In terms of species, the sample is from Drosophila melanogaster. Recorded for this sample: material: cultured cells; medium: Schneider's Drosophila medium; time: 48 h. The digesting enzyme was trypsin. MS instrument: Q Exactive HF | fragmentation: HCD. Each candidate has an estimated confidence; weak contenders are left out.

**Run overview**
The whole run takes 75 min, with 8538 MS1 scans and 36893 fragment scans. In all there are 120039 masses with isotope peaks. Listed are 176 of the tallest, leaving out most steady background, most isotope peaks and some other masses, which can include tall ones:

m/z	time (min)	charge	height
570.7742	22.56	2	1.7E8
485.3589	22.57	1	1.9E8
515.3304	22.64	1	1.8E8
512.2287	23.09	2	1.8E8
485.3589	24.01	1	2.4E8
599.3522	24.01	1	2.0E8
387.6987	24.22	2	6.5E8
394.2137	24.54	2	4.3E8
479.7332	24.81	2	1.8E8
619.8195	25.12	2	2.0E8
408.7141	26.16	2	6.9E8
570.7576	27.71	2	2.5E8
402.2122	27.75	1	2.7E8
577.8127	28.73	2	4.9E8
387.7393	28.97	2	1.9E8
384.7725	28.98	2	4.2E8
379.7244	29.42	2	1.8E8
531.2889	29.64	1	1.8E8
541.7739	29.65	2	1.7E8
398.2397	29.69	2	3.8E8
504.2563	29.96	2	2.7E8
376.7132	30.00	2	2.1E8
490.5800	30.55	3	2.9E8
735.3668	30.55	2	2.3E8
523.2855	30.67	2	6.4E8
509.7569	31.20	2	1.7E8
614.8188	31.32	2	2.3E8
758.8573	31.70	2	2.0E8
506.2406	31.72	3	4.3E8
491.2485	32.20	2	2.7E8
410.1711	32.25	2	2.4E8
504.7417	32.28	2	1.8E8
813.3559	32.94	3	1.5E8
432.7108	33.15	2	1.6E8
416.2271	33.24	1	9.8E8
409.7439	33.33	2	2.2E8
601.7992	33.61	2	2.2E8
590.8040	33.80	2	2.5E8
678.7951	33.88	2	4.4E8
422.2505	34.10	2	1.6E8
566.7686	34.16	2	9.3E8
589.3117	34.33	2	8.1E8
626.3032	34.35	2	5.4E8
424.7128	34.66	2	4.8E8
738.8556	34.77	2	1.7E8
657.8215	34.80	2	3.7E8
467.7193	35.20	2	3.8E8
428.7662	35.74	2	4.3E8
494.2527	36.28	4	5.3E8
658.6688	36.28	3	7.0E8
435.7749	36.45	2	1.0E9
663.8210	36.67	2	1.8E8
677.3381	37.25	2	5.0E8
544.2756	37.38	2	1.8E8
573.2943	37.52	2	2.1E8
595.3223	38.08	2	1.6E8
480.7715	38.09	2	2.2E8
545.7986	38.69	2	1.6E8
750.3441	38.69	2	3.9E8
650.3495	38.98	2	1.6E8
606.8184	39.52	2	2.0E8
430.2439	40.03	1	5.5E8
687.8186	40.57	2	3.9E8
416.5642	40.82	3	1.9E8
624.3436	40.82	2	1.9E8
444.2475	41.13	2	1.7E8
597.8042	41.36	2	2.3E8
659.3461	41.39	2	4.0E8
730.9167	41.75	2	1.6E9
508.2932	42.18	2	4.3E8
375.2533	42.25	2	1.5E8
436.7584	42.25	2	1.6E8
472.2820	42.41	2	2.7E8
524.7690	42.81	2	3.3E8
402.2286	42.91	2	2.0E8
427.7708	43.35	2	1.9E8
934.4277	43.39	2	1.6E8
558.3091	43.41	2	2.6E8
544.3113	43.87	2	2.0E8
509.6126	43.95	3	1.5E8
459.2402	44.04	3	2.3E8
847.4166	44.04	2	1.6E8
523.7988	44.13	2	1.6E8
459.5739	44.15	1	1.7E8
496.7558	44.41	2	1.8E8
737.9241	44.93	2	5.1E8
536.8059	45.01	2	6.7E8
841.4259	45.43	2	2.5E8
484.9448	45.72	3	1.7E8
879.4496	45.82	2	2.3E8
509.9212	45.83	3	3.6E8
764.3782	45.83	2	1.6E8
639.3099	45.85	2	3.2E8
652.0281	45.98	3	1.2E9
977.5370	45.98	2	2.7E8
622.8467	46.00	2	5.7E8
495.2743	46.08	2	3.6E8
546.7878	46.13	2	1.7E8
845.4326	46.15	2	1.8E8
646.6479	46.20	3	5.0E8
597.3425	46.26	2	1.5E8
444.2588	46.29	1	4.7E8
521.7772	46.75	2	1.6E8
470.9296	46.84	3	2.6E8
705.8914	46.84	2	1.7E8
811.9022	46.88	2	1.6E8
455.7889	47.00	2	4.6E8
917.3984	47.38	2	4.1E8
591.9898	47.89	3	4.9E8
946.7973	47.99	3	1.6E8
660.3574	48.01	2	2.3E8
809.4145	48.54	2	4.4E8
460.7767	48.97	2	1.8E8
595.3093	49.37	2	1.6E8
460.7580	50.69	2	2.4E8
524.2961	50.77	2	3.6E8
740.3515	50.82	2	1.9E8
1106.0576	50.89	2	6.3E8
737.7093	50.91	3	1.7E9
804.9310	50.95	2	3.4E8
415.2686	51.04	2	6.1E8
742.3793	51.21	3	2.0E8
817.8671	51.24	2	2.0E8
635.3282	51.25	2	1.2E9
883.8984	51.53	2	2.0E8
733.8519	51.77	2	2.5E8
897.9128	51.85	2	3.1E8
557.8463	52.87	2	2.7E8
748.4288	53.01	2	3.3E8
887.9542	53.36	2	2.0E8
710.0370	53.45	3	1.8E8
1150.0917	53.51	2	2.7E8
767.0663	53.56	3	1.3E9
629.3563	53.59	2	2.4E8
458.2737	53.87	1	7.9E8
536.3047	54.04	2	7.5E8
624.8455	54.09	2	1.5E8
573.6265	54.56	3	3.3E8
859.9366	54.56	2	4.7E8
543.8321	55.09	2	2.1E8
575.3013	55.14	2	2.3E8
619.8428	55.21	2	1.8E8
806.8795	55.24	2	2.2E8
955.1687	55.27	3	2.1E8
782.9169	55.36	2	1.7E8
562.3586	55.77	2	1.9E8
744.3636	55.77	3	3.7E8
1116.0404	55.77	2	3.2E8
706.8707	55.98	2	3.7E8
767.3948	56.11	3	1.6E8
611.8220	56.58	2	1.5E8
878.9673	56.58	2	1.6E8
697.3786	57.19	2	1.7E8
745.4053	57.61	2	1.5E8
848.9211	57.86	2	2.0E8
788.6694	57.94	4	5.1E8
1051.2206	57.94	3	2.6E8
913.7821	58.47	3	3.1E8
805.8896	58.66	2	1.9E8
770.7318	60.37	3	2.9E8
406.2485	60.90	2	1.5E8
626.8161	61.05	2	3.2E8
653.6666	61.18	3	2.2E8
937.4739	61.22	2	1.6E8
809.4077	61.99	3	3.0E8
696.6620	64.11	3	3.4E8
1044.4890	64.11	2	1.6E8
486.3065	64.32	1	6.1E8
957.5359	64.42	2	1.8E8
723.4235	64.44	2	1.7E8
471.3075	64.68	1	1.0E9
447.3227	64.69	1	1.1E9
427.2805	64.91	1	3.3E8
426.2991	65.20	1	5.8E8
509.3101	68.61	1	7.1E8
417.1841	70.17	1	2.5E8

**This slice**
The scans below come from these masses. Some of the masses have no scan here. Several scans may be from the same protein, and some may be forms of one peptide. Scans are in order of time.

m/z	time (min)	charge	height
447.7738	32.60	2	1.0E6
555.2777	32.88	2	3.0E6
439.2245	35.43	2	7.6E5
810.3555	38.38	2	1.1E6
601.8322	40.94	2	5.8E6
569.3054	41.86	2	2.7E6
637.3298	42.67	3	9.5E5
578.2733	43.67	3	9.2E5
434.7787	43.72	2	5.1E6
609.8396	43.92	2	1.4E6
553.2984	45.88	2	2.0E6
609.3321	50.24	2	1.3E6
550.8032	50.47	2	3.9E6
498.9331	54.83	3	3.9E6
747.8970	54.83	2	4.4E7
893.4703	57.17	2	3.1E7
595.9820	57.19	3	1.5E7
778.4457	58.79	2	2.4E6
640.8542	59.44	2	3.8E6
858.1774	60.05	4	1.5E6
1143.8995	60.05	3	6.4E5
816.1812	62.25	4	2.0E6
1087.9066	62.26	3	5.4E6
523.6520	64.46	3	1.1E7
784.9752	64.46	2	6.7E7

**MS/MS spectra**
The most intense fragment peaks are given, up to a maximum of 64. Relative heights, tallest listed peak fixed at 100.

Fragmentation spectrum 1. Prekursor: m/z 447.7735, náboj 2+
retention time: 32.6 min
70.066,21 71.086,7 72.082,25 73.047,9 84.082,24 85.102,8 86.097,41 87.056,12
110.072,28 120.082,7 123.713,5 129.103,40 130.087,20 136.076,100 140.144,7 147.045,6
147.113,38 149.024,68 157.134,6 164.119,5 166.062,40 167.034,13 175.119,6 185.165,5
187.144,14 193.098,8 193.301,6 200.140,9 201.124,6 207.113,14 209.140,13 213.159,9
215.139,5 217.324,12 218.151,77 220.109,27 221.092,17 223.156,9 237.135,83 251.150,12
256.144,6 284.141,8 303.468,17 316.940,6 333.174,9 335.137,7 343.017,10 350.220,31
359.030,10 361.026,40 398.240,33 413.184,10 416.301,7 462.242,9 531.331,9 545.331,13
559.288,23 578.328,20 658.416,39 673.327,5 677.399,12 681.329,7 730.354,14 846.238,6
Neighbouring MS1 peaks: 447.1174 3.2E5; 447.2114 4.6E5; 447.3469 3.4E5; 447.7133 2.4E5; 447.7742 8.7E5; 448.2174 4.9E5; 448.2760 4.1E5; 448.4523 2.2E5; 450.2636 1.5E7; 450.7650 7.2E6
Labelled peaks:
imm(V)	72.082
imm(K-17)	84.082
imm(L/I)	86.097
imm(H)	110.072
y1-18	129.103
y1-17	130.087
y1	147.113
y2-18	200.140
y2-17	201.124
a2	209.140
y2	218.151
b2	237.135
y3	333.174
b3	350.220
y7^2	398.240
y5	545.331
y6	658.416
b6	677.399
Peptide: VHLVLDAK - secure
From: Glutathione S-transferase omega class (CG6662, D1KS75)

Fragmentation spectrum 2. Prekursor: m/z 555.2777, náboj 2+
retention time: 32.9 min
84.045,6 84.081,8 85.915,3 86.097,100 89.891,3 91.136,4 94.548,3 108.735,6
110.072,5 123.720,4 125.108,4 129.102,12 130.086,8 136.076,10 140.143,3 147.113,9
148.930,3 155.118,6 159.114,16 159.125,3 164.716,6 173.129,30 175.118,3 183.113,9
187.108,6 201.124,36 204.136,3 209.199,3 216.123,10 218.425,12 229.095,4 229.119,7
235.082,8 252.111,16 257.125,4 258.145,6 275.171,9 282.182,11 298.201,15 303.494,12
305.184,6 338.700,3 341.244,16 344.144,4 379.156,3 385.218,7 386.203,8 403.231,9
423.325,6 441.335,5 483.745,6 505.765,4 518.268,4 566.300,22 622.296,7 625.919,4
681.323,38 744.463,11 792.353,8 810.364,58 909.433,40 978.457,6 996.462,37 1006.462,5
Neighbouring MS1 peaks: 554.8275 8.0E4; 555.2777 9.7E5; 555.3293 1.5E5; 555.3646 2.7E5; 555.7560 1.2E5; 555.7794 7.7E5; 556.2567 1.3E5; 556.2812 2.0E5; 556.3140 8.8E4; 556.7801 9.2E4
Labelled peaks:
imm(E-18)	84.045
imm(K-17)	84.081
imm(L/I)	86.097
y1-18	129.102
y1-17	130.086
imm(Y)	136.076
y1	147.113
SV-28 internal	159.114
a2	173.129
b2-18	183.113
SV internal	187.108
b2	201.124
VE internal	229.119
QQ internal	257.125
y2-17	258.145
y2	275.171
b3-18	282.182
VED internal	344.144
y3-18	385.218
y3-17	386.203
y3	403.231
y4	566.300
y5	681.323
y6-18	792.353
y6	810.364
y7	909.433
y8-18	978.457
y8	996.462
Peptide: LSVEDYQQK - secure
From: Adenylyltransferase and sulfurtransferase MOCS3 (Mocs3, Q9VLJ8)

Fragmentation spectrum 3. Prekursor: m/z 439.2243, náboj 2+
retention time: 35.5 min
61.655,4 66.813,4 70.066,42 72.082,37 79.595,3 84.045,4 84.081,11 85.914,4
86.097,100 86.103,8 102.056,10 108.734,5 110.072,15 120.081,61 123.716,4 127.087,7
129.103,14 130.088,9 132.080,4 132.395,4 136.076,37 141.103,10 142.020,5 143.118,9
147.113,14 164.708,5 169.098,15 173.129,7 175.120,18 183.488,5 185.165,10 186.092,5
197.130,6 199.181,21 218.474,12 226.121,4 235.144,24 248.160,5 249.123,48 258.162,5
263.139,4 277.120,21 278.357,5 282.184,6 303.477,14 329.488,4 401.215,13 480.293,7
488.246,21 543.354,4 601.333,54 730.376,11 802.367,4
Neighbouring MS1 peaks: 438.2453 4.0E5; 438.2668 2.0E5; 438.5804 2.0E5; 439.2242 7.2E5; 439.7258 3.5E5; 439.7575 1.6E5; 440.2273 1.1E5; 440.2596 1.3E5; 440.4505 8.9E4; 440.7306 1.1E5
Labelled peaks:
imm(P)	70.066
imm(E-18)	84.045
imm(L/I)	86.097
imm(E)	102.056
imm(F)	120.081
y1	175.120
a2	249.123
b2	277.120
y3	401.215
y4	488.246
y5	601.333
y6	730.376
Peptide: FELSPER - secure
From: Glutathione S-transferase omega class (CG6662, D1KS75)

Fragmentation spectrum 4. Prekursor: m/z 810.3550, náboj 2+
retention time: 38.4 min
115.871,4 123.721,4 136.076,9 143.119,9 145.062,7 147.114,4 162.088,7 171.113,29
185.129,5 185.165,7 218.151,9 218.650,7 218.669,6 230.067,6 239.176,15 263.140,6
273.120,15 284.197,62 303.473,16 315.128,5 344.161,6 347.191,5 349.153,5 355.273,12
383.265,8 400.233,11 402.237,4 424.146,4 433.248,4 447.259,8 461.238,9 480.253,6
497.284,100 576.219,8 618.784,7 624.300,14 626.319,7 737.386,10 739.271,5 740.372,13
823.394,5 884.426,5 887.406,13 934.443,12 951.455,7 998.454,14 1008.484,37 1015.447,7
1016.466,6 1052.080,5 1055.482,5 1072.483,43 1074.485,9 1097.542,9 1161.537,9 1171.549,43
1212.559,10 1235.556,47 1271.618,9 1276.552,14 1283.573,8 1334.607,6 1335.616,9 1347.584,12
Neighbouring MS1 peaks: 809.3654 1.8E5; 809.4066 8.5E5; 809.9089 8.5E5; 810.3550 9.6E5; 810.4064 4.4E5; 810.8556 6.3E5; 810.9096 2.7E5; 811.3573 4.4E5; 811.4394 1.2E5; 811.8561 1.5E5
Labelled peaks:
imm(Y)	136.076
b2	145.062
y1	147.114
y2	218.151
b3	273.120
b4	344.161
y3	347.191
y4	461.238
y5	624.300
y6	737.386
y7	884.426
y8	998.454
y9	1161.537
y10-64	1212.559
y10	1276.552
y11	1347.584
Peptide: SGQADYNM(+15.99)LYNEAK - secure
From: Glutathione S-transferase omega class (CG6662, D1KS75)
Probable co-eluting peptide: VALVYGQM(+15.99)NEPPGAR [z=2] - b2 171.113, b3 284.197, b4 383.265, y4 400.233, y5 497.284, y7 740.372, y8 887.406, y10 1072.483, y11 1235.556

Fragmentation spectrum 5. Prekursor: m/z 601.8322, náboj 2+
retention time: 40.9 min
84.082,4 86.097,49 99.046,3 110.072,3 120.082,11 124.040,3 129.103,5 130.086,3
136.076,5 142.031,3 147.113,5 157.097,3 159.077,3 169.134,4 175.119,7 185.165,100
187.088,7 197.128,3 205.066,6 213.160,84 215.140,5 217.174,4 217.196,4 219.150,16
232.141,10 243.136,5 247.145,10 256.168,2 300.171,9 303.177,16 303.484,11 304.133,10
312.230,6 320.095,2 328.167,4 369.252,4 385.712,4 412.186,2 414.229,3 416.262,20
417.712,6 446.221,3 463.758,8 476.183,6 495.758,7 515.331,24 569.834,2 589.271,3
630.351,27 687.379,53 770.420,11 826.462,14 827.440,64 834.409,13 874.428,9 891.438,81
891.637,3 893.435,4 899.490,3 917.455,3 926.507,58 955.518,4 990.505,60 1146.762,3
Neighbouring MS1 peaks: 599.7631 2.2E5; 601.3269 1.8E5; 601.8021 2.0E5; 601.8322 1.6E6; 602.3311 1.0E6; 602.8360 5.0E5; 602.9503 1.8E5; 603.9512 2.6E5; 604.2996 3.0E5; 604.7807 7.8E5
Labelled peaks:
imm(L/I)	86.097
VG-28 internal	129.103
VG internal	157.097
y1	175.119
a2	185.165
GM(+15.99) internal	205.066
b2	213.160
y2	232.141
y3	303.177
VGM(+15.99) internal	304.133
b3	312.230
b4	369.252
y8-64^2	385.712
y4	416.262
y8^2	417.712
y9^2	446.221
y10-64^2	463.758
y10^2	495.758
y5	515.331
precursor-64^2	569.834
y6	630.351
y7	687.379
y8-64	770.420
y9-64	827.440
y8	834.409
y9	891.438
y10-64	926.507
y10	990.505
Peptide: VIVGM(+15.99)GDVLAGR - secure
From: Adenylyltransferase and sulfurtransferase MOCS3 (Mocs3, Q9VLJ8)

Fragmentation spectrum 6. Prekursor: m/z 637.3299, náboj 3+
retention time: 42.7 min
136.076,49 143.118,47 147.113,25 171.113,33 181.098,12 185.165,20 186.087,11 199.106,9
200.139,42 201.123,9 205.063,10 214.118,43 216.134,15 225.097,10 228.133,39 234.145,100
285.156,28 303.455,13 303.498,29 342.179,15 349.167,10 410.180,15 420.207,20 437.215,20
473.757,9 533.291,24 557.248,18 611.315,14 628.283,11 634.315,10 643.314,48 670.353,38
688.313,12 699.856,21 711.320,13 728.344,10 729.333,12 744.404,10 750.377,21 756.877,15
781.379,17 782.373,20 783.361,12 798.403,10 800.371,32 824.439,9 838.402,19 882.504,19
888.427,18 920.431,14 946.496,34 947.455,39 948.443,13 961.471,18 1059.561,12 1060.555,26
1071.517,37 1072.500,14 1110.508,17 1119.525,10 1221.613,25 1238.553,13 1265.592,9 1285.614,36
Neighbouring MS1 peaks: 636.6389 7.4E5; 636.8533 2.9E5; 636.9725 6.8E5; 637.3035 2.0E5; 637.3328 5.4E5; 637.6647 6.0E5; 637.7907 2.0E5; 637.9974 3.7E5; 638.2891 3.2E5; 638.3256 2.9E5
Labelled peaks:
a2	143.118
y1	147.113
b2	171.113
b3	285.156
NLN internal	342.179
y11-64^2	611.315
y11-18^2	634.315
y11^2	643.314
y12^2	699.856
y13^2	756.877
y7	888.427
y11	1285.614
Peptide: AVNLNLPTAQHELNM(+15.99)TK - favoured
From: Very long-chain specific acyl-CoA dehydrogenase, mitochondrial (CG7461-RB, C9QPI7), if the peptide is right
Probable co-eluting peptide: ANSHFATAFYQHLADSK [z=3] - b2 186.087, y2 234.145, b4 410.180, y4 420.207, y5 533.291, b5 557.248, b6 628.283, y6 670.353, b7 729.333, b8 800.371, y8 961.471, b10 1110.508, b11 1238.553

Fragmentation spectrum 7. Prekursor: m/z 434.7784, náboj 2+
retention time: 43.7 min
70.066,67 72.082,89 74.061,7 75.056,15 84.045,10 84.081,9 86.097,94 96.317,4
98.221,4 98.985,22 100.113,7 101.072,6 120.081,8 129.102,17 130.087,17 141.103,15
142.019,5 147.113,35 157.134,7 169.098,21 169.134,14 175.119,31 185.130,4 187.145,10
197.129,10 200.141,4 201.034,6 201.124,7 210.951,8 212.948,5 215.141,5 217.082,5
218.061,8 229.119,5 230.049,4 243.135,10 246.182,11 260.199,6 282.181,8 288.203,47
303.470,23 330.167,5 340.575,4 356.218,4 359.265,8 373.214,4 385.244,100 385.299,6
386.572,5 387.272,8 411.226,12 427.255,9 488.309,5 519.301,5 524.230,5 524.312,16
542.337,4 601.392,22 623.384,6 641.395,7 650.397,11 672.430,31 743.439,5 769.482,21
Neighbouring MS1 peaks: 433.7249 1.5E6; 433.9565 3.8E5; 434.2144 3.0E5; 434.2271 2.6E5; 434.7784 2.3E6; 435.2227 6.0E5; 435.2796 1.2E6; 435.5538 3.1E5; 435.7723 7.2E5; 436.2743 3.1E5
Labelled peaks:
imm(P)	70.066
imm(V)	72.082
imm(E-18)	84.045
imm(K-17)	84.081
imm(L/I)	86.097
y1-18	129.102
y1-17	130.087
PA-28 internal	141.103
y1	147.113
AL-28 internal	157.134
PA internal	169.098
a2	169.134
AL internal	185.130
b2	197.129
LE-28 internal	215.141
LE internal	243.135
y2	246.182
PAL internal	282.181
LEL internal	356.218
y3	359.265
y7^2	385.244
PALE internal	411.226
ALEL internal	427.255
y4	488.309
PALEL internal	524.312
y5	601.392
b6	623.384
y6	672.430
y7	769.482
Peptide: VPALELVK - secure
From: Glutathione S-transferase omega class (CG6662, D1KS75)

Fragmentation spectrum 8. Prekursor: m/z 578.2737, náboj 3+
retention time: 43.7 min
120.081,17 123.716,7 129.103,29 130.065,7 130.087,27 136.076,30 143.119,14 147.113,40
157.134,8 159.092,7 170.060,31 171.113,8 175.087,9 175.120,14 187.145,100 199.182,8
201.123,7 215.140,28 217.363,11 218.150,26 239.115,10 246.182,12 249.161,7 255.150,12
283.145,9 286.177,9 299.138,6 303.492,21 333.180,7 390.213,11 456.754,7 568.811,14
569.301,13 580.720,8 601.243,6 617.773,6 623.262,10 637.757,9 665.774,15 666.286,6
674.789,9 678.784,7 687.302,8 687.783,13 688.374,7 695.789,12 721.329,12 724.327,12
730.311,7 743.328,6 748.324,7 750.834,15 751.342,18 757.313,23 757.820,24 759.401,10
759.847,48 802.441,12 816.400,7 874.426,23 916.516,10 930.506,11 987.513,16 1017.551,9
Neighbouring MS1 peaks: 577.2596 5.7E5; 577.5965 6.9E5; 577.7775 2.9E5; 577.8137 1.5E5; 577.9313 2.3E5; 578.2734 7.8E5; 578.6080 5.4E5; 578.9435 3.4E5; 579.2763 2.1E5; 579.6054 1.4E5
Labelled peaks:
y1-18	129.103
y1-17	130.087
imm(Y)	136.076
AV-28 internal	143.119
y1	147.113
AV internal	171.113
a2	187.145
b2	215.140
y2	246.182
b3	286.177
b6-17	569.301
y11^2	617.773
y12-17^2	666.286
y12^2	674.789
y13^2	724.327
y14-18^2	750.834
y14-17^2	751.342
y14^2	759.847
Peptide: TLAVNSGYDAQDTIVK plus a calcium ion in place of two protons (+37.947 Da), site not determined - uncertain
From: Chaperonin containing TCP1 subunit 6 (CCT6, Q9VXQ5), if the peptide is right

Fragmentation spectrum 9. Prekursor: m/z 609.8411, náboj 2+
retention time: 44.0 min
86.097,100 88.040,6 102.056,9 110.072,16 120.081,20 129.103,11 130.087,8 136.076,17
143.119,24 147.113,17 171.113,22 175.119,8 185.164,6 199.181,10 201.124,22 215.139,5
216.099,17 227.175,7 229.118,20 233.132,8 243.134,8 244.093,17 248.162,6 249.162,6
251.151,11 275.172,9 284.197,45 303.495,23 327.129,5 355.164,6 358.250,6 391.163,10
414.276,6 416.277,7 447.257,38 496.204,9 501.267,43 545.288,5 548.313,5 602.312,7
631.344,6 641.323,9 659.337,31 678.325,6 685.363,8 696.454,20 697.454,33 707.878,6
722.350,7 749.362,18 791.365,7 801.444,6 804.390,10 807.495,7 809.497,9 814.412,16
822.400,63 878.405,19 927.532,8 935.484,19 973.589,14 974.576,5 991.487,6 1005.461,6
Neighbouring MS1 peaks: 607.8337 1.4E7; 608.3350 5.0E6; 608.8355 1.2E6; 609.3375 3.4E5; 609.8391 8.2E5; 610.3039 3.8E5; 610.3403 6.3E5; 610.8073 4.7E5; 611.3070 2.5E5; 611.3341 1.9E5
Labelled peaks:
imm(L/I)	86.097
imm(E)	102.056
y1-18	129.103
y1-17	130.087
imm(Y)	136.076
a2	143.119
y1	147.113
b2	171.113
IL-28 internal	199.181
IL internal	227.175
y2	275.172
b3	284.197
PEQ internal	355.164
LLYG internal	447.257
y4	501.267
y5	602.312
y6-18	641.323
y6	659.337
y7-18	804.390
y7	822.400
y8	935.484
Peptide: GILLYGTPEQK - secure
From: Very long-chain specific acyl-CoA dehydrogenase, mitochondrial (CG7461-RB, C9QPI7)
Probable co-eluting peptide: DLLEAQDM(+15.99)IR [z=2] - y1 175.119, b2 229.118, y5 678.325, y6 749.362, y7 878.405, y8 991.487

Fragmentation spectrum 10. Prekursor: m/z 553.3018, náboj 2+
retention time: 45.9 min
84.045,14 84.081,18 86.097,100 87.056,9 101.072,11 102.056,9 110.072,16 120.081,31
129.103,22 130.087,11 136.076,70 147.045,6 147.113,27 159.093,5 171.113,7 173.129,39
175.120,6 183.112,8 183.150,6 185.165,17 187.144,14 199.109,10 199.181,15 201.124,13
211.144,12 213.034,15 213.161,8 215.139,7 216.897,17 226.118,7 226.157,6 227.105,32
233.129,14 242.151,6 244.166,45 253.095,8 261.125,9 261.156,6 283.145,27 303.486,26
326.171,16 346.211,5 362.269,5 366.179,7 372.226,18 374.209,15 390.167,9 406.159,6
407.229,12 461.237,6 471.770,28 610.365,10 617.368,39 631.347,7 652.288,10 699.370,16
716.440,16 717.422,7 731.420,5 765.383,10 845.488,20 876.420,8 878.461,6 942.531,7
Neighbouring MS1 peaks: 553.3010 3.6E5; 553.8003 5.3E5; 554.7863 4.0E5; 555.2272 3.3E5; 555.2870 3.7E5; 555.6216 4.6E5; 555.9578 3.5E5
Labelled peaks:
imm(E-18)	84.045
imm(K-17)	84.081
imm(L/I)	86.097
imm(E)	102.056
y1-18	129.103
y1-17	130.087
imm(Y)	136.076
y1	147.113
PL-28 internal	183.150
PE-28 internal	199.109
PL internal	211.144
y2-18	226.157
PE internal	227.105
a2	233.129
y2	244.166
b2	261.125
PEV internal	326.171
PLY internal	374.209
b3	390.167
y3	407.229
y8^2	471.770
y5	617.368
b6	699.370
y6	716.440
y7	845.488
y8	942.531
Peptide: YPEVPLYPK - secure
From: Glutathione S-transferase omega class (CG6662, D1KS75)

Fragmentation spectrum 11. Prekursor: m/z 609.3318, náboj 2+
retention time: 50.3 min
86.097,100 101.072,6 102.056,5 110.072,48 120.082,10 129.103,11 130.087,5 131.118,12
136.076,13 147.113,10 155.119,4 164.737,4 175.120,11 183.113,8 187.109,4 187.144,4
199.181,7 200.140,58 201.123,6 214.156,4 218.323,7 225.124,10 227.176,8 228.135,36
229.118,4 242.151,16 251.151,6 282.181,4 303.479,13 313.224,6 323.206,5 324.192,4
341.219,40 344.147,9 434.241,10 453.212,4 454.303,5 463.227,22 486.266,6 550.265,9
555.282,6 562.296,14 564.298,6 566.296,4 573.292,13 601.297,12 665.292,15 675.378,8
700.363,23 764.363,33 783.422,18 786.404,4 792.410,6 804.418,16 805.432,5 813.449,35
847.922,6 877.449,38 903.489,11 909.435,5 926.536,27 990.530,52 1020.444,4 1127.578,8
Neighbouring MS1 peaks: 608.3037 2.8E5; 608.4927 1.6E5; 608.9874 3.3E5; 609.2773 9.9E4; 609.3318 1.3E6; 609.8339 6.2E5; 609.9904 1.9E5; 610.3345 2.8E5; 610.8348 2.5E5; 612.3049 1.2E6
Labelled peaks:
imm(L/I)	86.097
imm(E)	102.056
y1	175.120
LL-28 internal	199.181
a2	200.140
EV-28 internal	201.123
LL internal	227.176
b2	228.135
EV internal	229.118
a3	313.224
b3-18	323.206
b3-17	324.192
b3	341.219
VDE internal	344.147
b4	454.303
y4-64	486.266
y4	550.265
y5-64	601.297
y5	665.292
y6-64	700.363
y6	764.363
y7-64	813.449
y7	877.449
y8-64	926.536
y8	990.530
Peptide: NLLLVDEVM(+15.99)R - secure
From: Chaperonin containing TCP1 subunit 6 (CCT6, Q9VXQ5)

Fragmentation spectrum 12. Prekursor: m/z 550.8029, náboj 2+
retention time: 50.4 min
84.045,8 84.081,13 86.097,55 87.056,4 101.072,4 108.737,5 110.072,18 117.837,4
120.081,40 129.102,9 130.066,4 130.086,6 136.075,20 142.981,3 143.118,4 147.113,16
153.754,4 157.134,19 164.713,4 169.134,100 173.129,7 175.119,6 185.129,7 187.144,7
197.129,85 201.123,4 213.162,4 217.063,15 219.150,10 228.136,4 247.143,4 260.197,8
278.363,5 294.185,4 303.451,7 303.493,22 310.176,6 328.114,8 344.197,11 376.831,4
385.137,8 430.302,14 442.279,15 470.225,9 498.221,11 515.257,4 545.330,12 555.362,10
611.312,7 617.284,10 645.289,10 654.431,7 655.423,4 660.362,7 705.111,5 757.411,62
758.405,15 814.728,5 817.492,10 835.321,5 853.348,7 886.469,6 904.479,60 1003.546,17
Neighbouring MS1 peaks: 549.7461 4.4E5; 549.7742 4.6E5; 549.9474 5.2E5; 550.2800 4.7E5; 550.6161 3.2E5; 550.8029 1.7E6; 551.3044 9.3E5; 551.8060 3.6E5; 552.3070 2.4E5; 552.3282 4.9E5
Labelled peaks:
imm(K-17)	84.081
imm(L/I)	86.097
imm(F)	120.081
y1-18	129.102
y1-17	130.086
y1	147.113
a2	169.134
b2	197.129
VF-28 internal	219.150
VF internal	247.143
y2	260.197
PDD internal	328.114
b3	344.197
PDDG internal	385.137
y4	430.302
PDDGI internal	498.221
y5	545.330
y6	660.362
y7	757.411
y8-18	886.469
y8	904.479
y9	1003.546
Peptide: PVFPDDGILK - secure
From: Glutathione S-transferase omega class (CG6662, D1KS75)

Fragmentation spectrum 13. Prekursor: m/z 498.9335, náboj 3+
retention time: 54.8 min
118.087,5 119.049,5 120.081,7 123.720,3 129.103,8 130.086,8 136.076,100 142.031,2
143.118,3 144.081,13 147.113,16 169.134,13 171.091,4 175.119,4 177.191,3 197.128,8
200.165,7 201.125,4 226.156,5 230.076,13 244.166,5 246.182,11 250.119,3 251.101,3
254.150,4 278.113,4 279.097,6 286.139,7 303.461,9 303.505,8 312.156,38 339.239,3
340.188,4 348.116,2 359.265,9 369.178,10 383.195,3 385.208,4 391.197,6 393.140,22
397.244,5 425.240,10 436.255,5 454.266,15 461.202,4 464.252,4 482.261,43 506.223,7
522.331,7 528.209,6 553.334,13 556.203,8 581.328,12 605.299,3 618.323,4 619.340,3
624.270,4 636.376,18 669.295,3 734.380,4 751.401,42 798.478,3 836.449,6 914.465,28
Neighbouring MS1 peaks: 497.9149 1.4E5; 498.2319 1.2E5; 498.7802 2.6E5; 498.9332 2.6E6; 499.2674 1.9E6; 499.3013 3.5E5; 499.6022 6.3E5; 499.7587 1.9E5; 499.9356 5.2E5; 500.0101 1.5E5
Labelled peaks:
y1-18	129.103
y1-17	130.086
imm(Y)	136.076
y1	147.113
a2	169.134
b2	197.128
DN internal	230.076
y2	246.182
NY-28 internal	250.119
YD-28 internal	251.101
NY internal	278.113
YD internal	279.097
DLG internal	286.139
b3	312.156
y3	359.265
VDLG internal	385.208
NYI internal	391.197
YDN internal	393.140
a4	397.244
b4	425.240
a5	454.266
b5-18	464.252
b5	482.261
DNYI internal	506.223
y4	522.331
a6	553.334
YDNY internal	556.203
b6	581.328
y5-17	619.340
y5	636.376
y6-17	734.380
y6	751.401
y7	914.465
Peptide: PVDLGVYDNYIVK - secure
From: Chaperonin containing TCP1 subunit 6 (CCT6, Q9VXQ5)

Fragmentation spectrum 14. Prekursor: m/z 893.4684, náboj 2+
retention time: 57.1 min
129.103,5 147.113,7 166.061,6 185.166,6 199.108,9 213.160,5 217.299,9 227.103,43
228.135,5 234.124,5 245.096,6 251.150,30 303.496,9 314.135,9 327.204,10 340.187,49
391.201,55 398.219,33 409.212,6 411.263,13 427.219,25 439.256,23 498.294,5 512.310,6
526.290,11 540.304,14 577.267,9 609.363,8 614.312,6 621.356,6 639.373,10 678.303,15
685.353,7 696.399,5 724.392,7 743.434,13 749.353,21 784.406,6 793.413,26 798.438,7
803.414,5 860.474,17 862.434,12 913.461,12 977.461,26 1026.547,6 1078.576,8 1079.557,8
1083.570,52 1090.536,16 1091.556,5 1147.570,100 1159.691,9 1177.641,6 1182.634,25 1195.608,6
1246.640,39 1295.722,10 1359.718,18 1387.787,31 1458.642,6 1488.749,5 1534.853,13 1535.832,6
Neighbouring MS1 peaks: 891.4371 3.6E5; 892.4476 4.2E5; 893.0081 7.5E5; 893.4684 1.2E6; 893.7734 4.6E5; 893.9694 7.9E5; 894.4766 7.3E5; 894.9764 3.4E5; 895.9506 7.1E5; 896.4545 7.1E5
Labelled peaks:
y1-18	129.103
y1	147.113
LV-28 internal	185.166
PE-28 internal	199.108
LV internal	213.160
PE internal	227.103
PM(+15.99) internal	245.096
SPE internal	314.135
y3-64	327.204
PEL internal	340.187
y3	391.201
b4-18	409.212
b4	427.219
PELV internal	439.256
a5	512.310
b5	540.304
y5	577.267
PELVGL internal	609.363
y6-64	614.312
b6-18	621.356
b6	639.373
y7-64	685.353
b7	696.399
y7	749.353
y15-18^2	784.406
y15^2	793.413
y8-64	798.438
y8	862.434
y9-64	913.461
y9	977.461
y10-64	1026.547
y11-64	1083.570
y10	1090.536
y11	1147.570
y12-64	1182.634
y12	1246.640
y13-64	1295.722
y13	1359.718
y14	1488.749
Peptide: LSPELVGLDLATGEPM(+15.99)K - secure
From: Chaperonin containing TCP1 subunit 6 (CCT6, Q9VXQ5)

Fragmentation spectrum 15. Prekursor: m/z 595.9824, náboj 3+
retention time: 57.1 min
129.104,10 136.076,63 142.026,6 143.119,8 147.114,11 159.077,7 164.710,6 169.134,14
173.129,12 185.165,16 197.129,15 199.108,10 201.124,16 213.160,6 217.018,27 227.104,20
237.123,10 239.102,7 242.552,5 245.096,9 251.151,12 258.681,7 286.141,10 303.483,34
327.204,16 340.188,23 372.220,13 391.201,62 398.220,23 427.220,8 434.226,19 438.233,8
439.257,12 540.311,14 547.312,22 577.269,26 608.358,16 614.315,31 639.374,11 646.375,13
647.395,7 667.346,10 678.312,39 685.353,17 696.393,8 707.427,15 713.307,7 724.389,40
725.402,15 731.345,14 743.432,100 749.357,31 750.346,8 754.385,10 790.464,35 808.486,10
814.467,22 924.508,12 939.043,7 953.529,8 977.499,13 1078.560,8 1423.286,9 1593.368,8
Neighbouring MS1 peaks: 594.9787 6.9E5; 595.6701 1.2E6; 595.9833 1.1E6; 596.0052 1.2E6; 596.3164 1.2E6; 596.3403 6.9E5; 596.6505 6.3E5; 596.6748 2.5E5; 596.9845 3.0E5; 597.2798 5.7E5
The same neutral mass as scan 14, in a different charge state and at about the same time. Shared peaks include scan 14's b4, b5, b6, b7, y1, y3, y5 and y7.
Labelled peaks:
y1-18	129.104
y1	147.114
a2	173.129
b2	201.124
GLD internal	286.141
y3-64	327.204
PEL internal	340.188
y3	391.201
b4	427.220
PELV internal	439.257
b5	540.311
y5	577.269
y6-64	614.315
b6	639.374
y6	678.312
y7-64	685.353
b7	696.393
y7-18	731.345
y7	749.357
b9	924.508
Peptide: LSPELVGLDLATGEPM(+15.99)K - secure
From: Chaperonin containing TCP1 subunit 6 (CCT6, Q9VXQ5)

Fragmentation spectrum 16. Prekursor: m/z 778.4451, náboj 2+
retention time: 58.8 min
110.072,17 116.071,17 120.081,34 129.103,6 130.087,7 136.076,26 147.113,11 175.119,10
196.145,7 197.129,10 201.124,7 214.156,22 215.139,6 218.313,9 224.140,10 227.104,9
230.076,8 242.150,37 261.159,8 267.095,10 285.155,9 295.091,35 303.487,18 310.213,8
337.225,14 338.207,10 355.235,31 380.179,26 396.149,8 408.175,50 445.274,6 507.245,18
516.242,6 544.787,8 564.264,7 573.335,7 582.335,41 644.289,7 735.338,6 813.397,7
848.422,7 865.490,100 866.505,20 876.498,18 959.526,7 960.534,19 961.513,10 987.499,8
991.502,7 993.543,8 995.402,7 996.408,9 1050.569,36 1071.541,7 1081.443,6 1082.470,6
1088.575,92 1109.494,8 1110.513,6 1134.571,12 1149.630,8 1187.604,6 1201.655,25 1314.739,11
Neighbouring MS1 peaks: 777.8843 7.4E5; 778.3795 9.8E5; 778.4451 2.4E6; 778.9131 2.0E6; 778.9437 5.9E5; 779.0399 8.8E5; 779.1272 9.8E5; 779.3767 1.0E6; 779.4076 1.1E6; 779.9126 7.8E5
Labelled peaks:
imm(F)	120.081
y1-18	129.103
y1-17	130.087
y1	147.113
a2	214.156
b2-18	224.140
b2	242.150
GVQ internal	285.155
b3-18	337.225
b3-17	338.207
b3	355.235
y4	445.274
PDFGV internal	516.242
y10^2	544.787
y5	573.335
y8	876.498
y9	991.502
y10-17	1071.541
y10	1088.575
y11	1201.655
y12	1314.739
Peptide: QLILPDFGVQGQLK - secure
From: Adenylyltransferase and sulfurtransferase MOCS3 (Mocs3, Q9VLJ8)

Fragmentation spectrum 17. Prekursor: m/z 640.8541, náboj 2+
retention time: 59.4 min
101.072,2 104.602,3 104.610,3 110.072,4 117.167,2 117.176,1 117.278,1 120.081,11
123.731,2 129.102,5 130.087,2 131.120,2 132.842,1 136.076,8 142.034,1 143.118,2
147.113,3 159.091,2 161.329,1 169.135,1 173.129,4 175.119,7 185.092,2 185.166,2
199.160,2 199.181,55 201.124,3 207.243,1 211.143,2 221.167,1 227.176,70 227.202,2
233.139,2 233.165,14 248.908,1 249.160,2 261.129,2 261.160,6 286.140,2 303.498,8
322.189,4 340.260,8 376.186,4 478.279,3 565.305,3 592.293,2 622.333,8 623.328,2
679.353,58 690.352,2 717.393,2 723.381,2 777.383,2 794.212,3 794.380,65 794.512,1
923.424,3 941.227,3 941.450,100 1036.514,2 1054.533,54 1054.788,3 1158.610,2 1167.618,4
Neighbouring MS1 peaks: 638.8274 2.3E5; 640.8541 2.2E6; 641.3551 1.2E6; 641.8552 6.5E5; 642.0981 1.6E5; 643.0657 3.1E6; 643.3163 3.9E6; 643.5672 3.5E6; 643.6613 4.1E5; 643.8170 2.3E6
Labelled peaks:
imm(F)	120.081
y1	175.119
a2	199.181
b2	227.176
IF-28 internal	233.165
IF internal	261.160
y2	322.189
b3	340.260
IFD internal	376.186
y4	478.279
y5	565.305
y6	622.333
y7	679.353
y8	794.380
y9	941.450
y10-18	1036.514
y10	1054.533
y11	1167.618
Peptide: LLIFDGGSGVFR - secure
From: Adenylyltransferase and sulfurtransferase MOCS3 (Mocs3, Q9VLJ8)

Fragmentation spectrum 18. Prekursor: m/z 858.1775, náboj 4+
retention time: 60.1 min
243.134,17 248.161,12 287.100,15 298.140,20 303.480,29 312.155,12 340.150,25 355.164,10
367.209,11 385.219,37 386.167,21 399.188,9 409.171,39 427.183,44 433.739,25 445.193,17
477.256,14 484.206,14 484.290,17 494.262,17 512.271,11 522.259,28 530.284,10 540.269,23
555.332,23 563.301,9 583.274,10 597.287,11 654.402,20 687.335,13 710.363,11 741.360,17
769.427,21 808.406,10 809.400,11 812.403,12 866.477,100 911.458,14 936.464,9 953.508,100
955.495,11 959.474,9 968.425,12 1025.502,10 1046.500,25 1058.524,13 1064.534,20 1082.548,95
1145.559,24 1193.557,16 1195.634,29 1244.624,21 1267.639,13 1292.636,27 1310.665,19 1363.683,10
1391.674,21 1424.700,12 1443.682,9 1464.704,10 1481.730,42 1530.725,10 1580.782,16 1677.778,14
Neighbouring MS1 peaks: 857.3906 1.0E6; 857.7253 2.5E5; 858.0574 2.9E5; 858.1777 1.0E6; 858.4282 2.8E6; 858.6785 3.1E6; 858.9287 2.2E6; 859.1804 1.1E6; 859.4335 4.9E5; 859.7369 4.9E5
Labelled peaks:
b2	243.134
y2	248.161
GND internal	287.100
PDV internal	312.155
b3-18	340.150
PEQ internal	355.164
y3-18	367.209
y3	385.219
VGND internal	386.167
SPDV internal	399.188
b4-18	427.183
y8^2	433.739
b4	445.193
y9^2	477.256
PEQE internal	484.206
y4	484.290
b5-18	540.269
y5	555.332
PEQEV internal	583.274
y6	654.402
b6-18	687.335
y14^2	741.360
y7	769.427
y8	866.477
y9-17	936.464
y9	953.508
y10-18	1064.534
y10	1082.548
y11	1195.634
b11	1267.639
y12-18	1292.636
y12	1310.665
y13	1424.700
y14-17	1464.704
y14	1481.730
y15	1580.782
Peptide: ELDSLFSFATRPEQEVVGNDLESPDVAVHTK - secure
From: Adenylyltransferase and sulfurtransferase MOCS3 (Mocs3, Q9VLJ8)

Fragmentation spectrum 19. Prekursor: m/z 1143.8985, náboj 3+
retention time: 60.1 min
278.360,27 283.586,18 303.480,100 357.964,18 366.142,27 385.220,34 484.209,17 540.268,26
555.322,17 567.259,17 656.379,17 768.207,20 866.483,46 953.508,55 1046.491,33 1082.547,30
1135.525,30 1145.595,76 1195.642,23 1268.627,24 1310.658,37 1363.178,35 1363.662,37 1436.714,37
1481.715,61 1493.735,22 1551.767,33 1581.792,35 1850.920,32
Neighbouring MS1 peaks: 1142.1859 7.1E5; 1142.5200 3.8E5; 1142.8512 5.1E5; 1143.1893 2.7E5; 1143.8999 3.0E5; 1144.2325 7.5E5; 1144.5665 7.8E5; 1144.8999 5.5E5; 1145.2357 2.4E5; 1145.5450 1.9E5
Same neutral mass as scan 18, in a different charge state and at about the same time. Shared peaks include scan 18's y3, y5, y8, y9, y10, y11, y12 and y14.
Labelled peaks:
y3	385.220
PEQE internal	484.209
b5-18	540.268
y5	555.322
y8	866.483
y9	953.508
y10	1082.547
y11	1195.642
y12	1310.658
y25^2	1363.178
y26^2	1436.714
y14	1481.715
b13	1493.735
Peptide: ELDSLFSFATRPEQEVVGNDLESPDVAVHTK - probable
From: Adenylyltransferase and sulfurtransferase MOCS3 (Mocs3, Q9VLJ8)

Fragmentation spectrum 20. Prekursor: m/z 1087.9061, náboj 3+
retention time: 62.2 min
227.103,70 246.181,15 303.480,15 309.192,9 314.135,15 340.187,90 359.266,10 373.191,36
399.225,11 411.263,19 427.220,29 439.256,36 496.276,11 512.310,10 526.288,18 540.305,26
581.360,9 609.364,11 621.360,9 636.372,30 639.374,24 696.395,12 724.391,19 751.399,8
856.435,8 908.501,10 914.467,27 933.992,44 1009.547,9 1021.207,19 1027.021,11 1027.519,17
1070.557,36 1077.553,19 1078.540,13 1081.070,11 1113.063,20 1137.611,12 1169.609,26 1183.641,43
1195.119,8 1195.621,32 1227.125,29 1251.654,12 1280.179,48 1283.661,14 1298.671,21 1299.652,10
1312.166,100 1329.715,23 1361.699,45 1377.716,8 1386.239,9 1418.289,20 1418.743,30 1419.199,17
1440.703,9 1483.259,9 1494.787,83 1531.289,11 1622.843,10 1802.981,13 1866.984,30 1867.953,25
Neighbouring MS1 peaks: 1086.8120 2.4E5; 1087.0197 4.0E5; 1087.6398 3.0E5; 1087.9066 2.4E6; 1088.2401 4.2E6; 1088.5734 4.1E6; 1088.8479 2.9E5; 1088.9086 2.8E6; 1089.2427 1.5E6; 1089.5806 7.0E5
Compared with scan 15, this peptide measures about 1475.77 Da heavier. The peaks in common include scan 15's b4, b5, b6 and b7. Shifted by that mass: that scan's y3 to 1866.984 (y16 here).
Labelled peaks:
PE internal	227.103
y2	246.181
SPE internal	314.135
PEL internal	340.187
y3	359.266
PM(+15.99)K internal	373.191
a4	399.225
b4	427.220
PELV internal	439.256
PELVG internal	496.276
a5	512.310
b5	540.305
PELVGL internal	609.364
b6-18	621.360
y5	636.372
b6	639.374
b7	696.395
y6	751.399
y7	914.467
y16^2	933.992
y28^3	1021.207
y18^2	1027.021
y18^2+i	1027.519
y9	1070.557
y19^2	1077.553
y20-64^2	1081.070
y20^2	1113.063
y21-64^2	1137.611
y21^2	1169.609
y10	1183.641
y22-64^2	1195.119
y22^2	1227.125
y24-64^2	1280.179
y23^2	1283.661
y11	1298.671
y24^2	1312.166
y25-64^2	1329.715
y25^2	1361.699
b14-18	1377.716
y13	1494.787
y28^2	1531.289
y16-64	1802.981
y16	1866.984
Peptide: LSPELVGLDLATGEPM(+15.99)KPVDLGVYDNYIVK - secure
From: Chaperonin containing TCP1 subunit 6 (CCT6, Q9VXQ5)

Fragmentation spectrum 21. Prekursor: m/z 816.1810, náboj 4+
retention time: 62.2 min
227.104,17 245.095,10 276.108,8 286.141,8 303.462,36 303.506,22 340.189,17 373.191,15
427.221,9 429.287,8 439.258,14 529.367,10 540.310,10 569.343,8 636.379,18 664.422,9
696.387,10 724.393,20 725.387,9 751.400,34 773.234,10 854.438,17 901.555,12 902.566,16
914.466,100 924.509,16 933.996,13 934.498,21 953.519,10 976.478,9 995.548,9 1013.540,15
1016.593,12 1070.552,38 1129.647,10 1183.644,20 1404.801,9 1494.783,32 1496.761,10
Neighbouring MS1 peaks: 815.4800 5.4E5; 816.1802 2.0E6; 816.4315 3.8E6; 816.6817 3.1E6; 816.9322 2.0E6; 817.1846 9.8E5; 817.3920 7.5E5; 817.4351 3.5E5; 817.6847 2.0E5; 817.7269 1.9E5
Same neutral mass as scan 20, at another charge and at about the same time. Recurring here: scan 20's b7, y5, y6, y7, y9, y10, y13 and y16^2.
Labelled peaks:
PE internal	227.104
PM(+15.99) internal	245.095
GLD internal	286.141
PEL internal	340.189
PM(+15.99)K internal	373.191
b4	427.221
PELV internal	439.258
b5	540.310
y5	636.379
b7	696.387
y6	751.400
y7	914.466
b9	924.509
y16^2	933.996
y16^2+i	934.498
y8	1013.540
y9	1070.552
y10	1183.644
y13	1494.783
Peptide: LSPELVGLDLATGEPM(+15.99)KPVDLGVYDNYIVK - probable
From: Chaperonin containing TCP1 subunit 6 (CCT6, Q9VXQ5)

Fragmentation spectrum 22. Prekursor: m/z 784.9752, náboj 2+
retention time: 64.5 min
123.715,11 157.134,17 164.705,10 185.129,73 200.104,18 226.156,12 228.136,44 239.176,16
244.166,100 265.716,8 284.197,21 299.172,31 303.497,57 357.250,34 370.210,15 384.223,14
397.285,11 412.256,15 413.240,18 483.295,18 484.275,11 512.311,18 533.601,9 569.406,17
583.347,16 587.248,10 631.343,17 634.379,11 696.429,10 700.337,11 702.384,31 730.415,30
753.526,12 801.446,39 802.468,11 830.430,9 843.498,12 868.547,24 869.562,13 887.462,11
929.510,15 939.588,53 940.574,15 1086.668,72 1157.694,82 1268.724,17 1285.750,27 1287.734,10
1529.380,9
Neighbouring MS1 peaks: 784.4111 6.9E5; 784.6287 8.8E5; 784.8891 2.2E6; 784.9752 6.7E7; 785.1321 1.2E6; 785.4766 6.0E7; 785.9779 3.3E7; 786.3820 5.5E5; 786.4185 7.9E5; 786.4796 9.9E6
Labelled peaks:
a2	157.134
b2	185.129
QA internal	200.104
y2-18	226.156
VQ internal	228.136
y2	244.166
b3	284.197
AVQ internal	299.172
y3	357.250
AVQA internal	370.210
ALLV internal	397.285
b4	412.256
DALL internal	413.240
b5	483.295
y5	569.406
y12-18^2	634.379
y7	753.526
y8	868.547
b9	887.462
y9	939.588
y10	1086.668
y11	1157.694
y12-17	1268.724
y12	1285.750
Peptide: LAVQAFADALLVIPK - secure
From: Chaperonin containing TCP1 subunit 6 (CCT6, Q9VXQ5)

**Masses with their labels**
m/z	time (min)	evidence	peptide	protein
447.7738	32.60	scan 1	VHLVLDAK	Glutathione S-transferase omega class (D1KS75)
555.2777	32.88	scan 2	LSVEDYQQK	Mocs3
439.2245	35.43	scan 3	FELSPER	Glutathione S-transferase omega class (D1KS75)
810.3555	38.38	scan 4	SGQADYNM(+15.99)LYNEAK	Glutathione S-transferase omega class (D1KS75)
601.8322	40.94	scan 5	VIVGM(+15.99)GDVLAGR	Mocs3
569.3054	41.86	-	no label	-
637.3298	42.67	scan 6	AVNLNLPTAQHELNM(+15.99)TK (uncertain)	Very long-chain specific acyl-CoA dehydrogenase, mitochondrial (C9QPI7), if the peptide is right
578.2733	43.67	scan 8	TLAVNSGYDAQDTIVK and a calcium ion in place of two protons (+37.947 Da), position not fixed by the fragments (only a guess)	CCT6, if the peptide is right
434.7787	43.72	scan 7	VPALELVK	Glutathione S-transferase omega class (D1KS75)
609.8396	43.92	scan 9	GILLYGTPEQK	Very long-chain specific acyl-CoA dehydrogenase, mitochondrial (C9QPI7)
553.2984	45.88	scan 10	YPEVPLYPK	Glutathione S-transferase omega class (D1KS75)
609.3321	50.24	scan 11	NLLLVDEVM(+15.99)R	CCT6
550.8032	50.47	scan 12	PVFPDDGILK	Glutathione S-transferase omega class (D1KS75)
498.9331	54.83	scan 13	PVDLGVYDNYIVK	CCT6
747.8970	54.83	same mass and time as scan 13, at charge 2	PVDLGVYDNYIVK	CCT6
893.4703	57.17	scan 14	LSPELVGLDLATGEPM(+15.99)K	CCT6
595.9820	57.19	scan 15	LSPELVGLDLATGEPM(+15.99)K	CCT6
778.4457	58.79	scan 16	QLILPDFGVQGQLK	Mocs3
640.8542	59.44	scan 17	LLIFDGGSGVFR	Mocs3
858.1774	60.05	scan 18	ELDSLFSFATRPEQEVVGNDLESPDVAVHTK	Mocs3
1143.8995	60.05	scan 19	ELDSLFSFATRPEQEVVGNDLESPDVAVHTK	Mocs3
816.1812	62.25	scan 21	LSPELVGLDLATGEPM(+15.99)KPVDLGVYDNYIVK	CCT6
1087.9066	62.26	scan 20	LSPELVGLDLATGEPM(+15.99)KPVDLGVYDNYIVK	CCT6
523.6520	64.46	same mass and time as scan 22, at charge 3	LAVQAFADALLVIPK	CCT6
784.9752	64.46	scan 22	LAVQAFADALLVIPK	CCT6

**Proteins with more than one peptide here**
- Scans 1, 3, 4, 7, 10 and 12: 6 peptides of Glutathione S-transferase omega class (CG6662, D1KS75). These scans cover residues 14-23, 36-43, 70-77, 98-106, 194-200 and 236-249 of its 254 residues.
- Scans 2, 5, 16, 17, 18 and 19: 5 peptides of Adenylyltransferase and sulfurtransferase MOCS3 (Mocs3, Q9VLJ8). These scans cover residues 33-63, 75-88, 272-295 and 345-353 of its 453 residues.
- Scans 11, 13, 14, 15, 20, 21 and 22: 5 peptides of Chaperonin containing TCP1 subunit 6 (CCT6, Q9VXQ5). These scans cover residues 437-451, 474-503 and 516-525 of its 533 residues. Scan 8 may belong here too.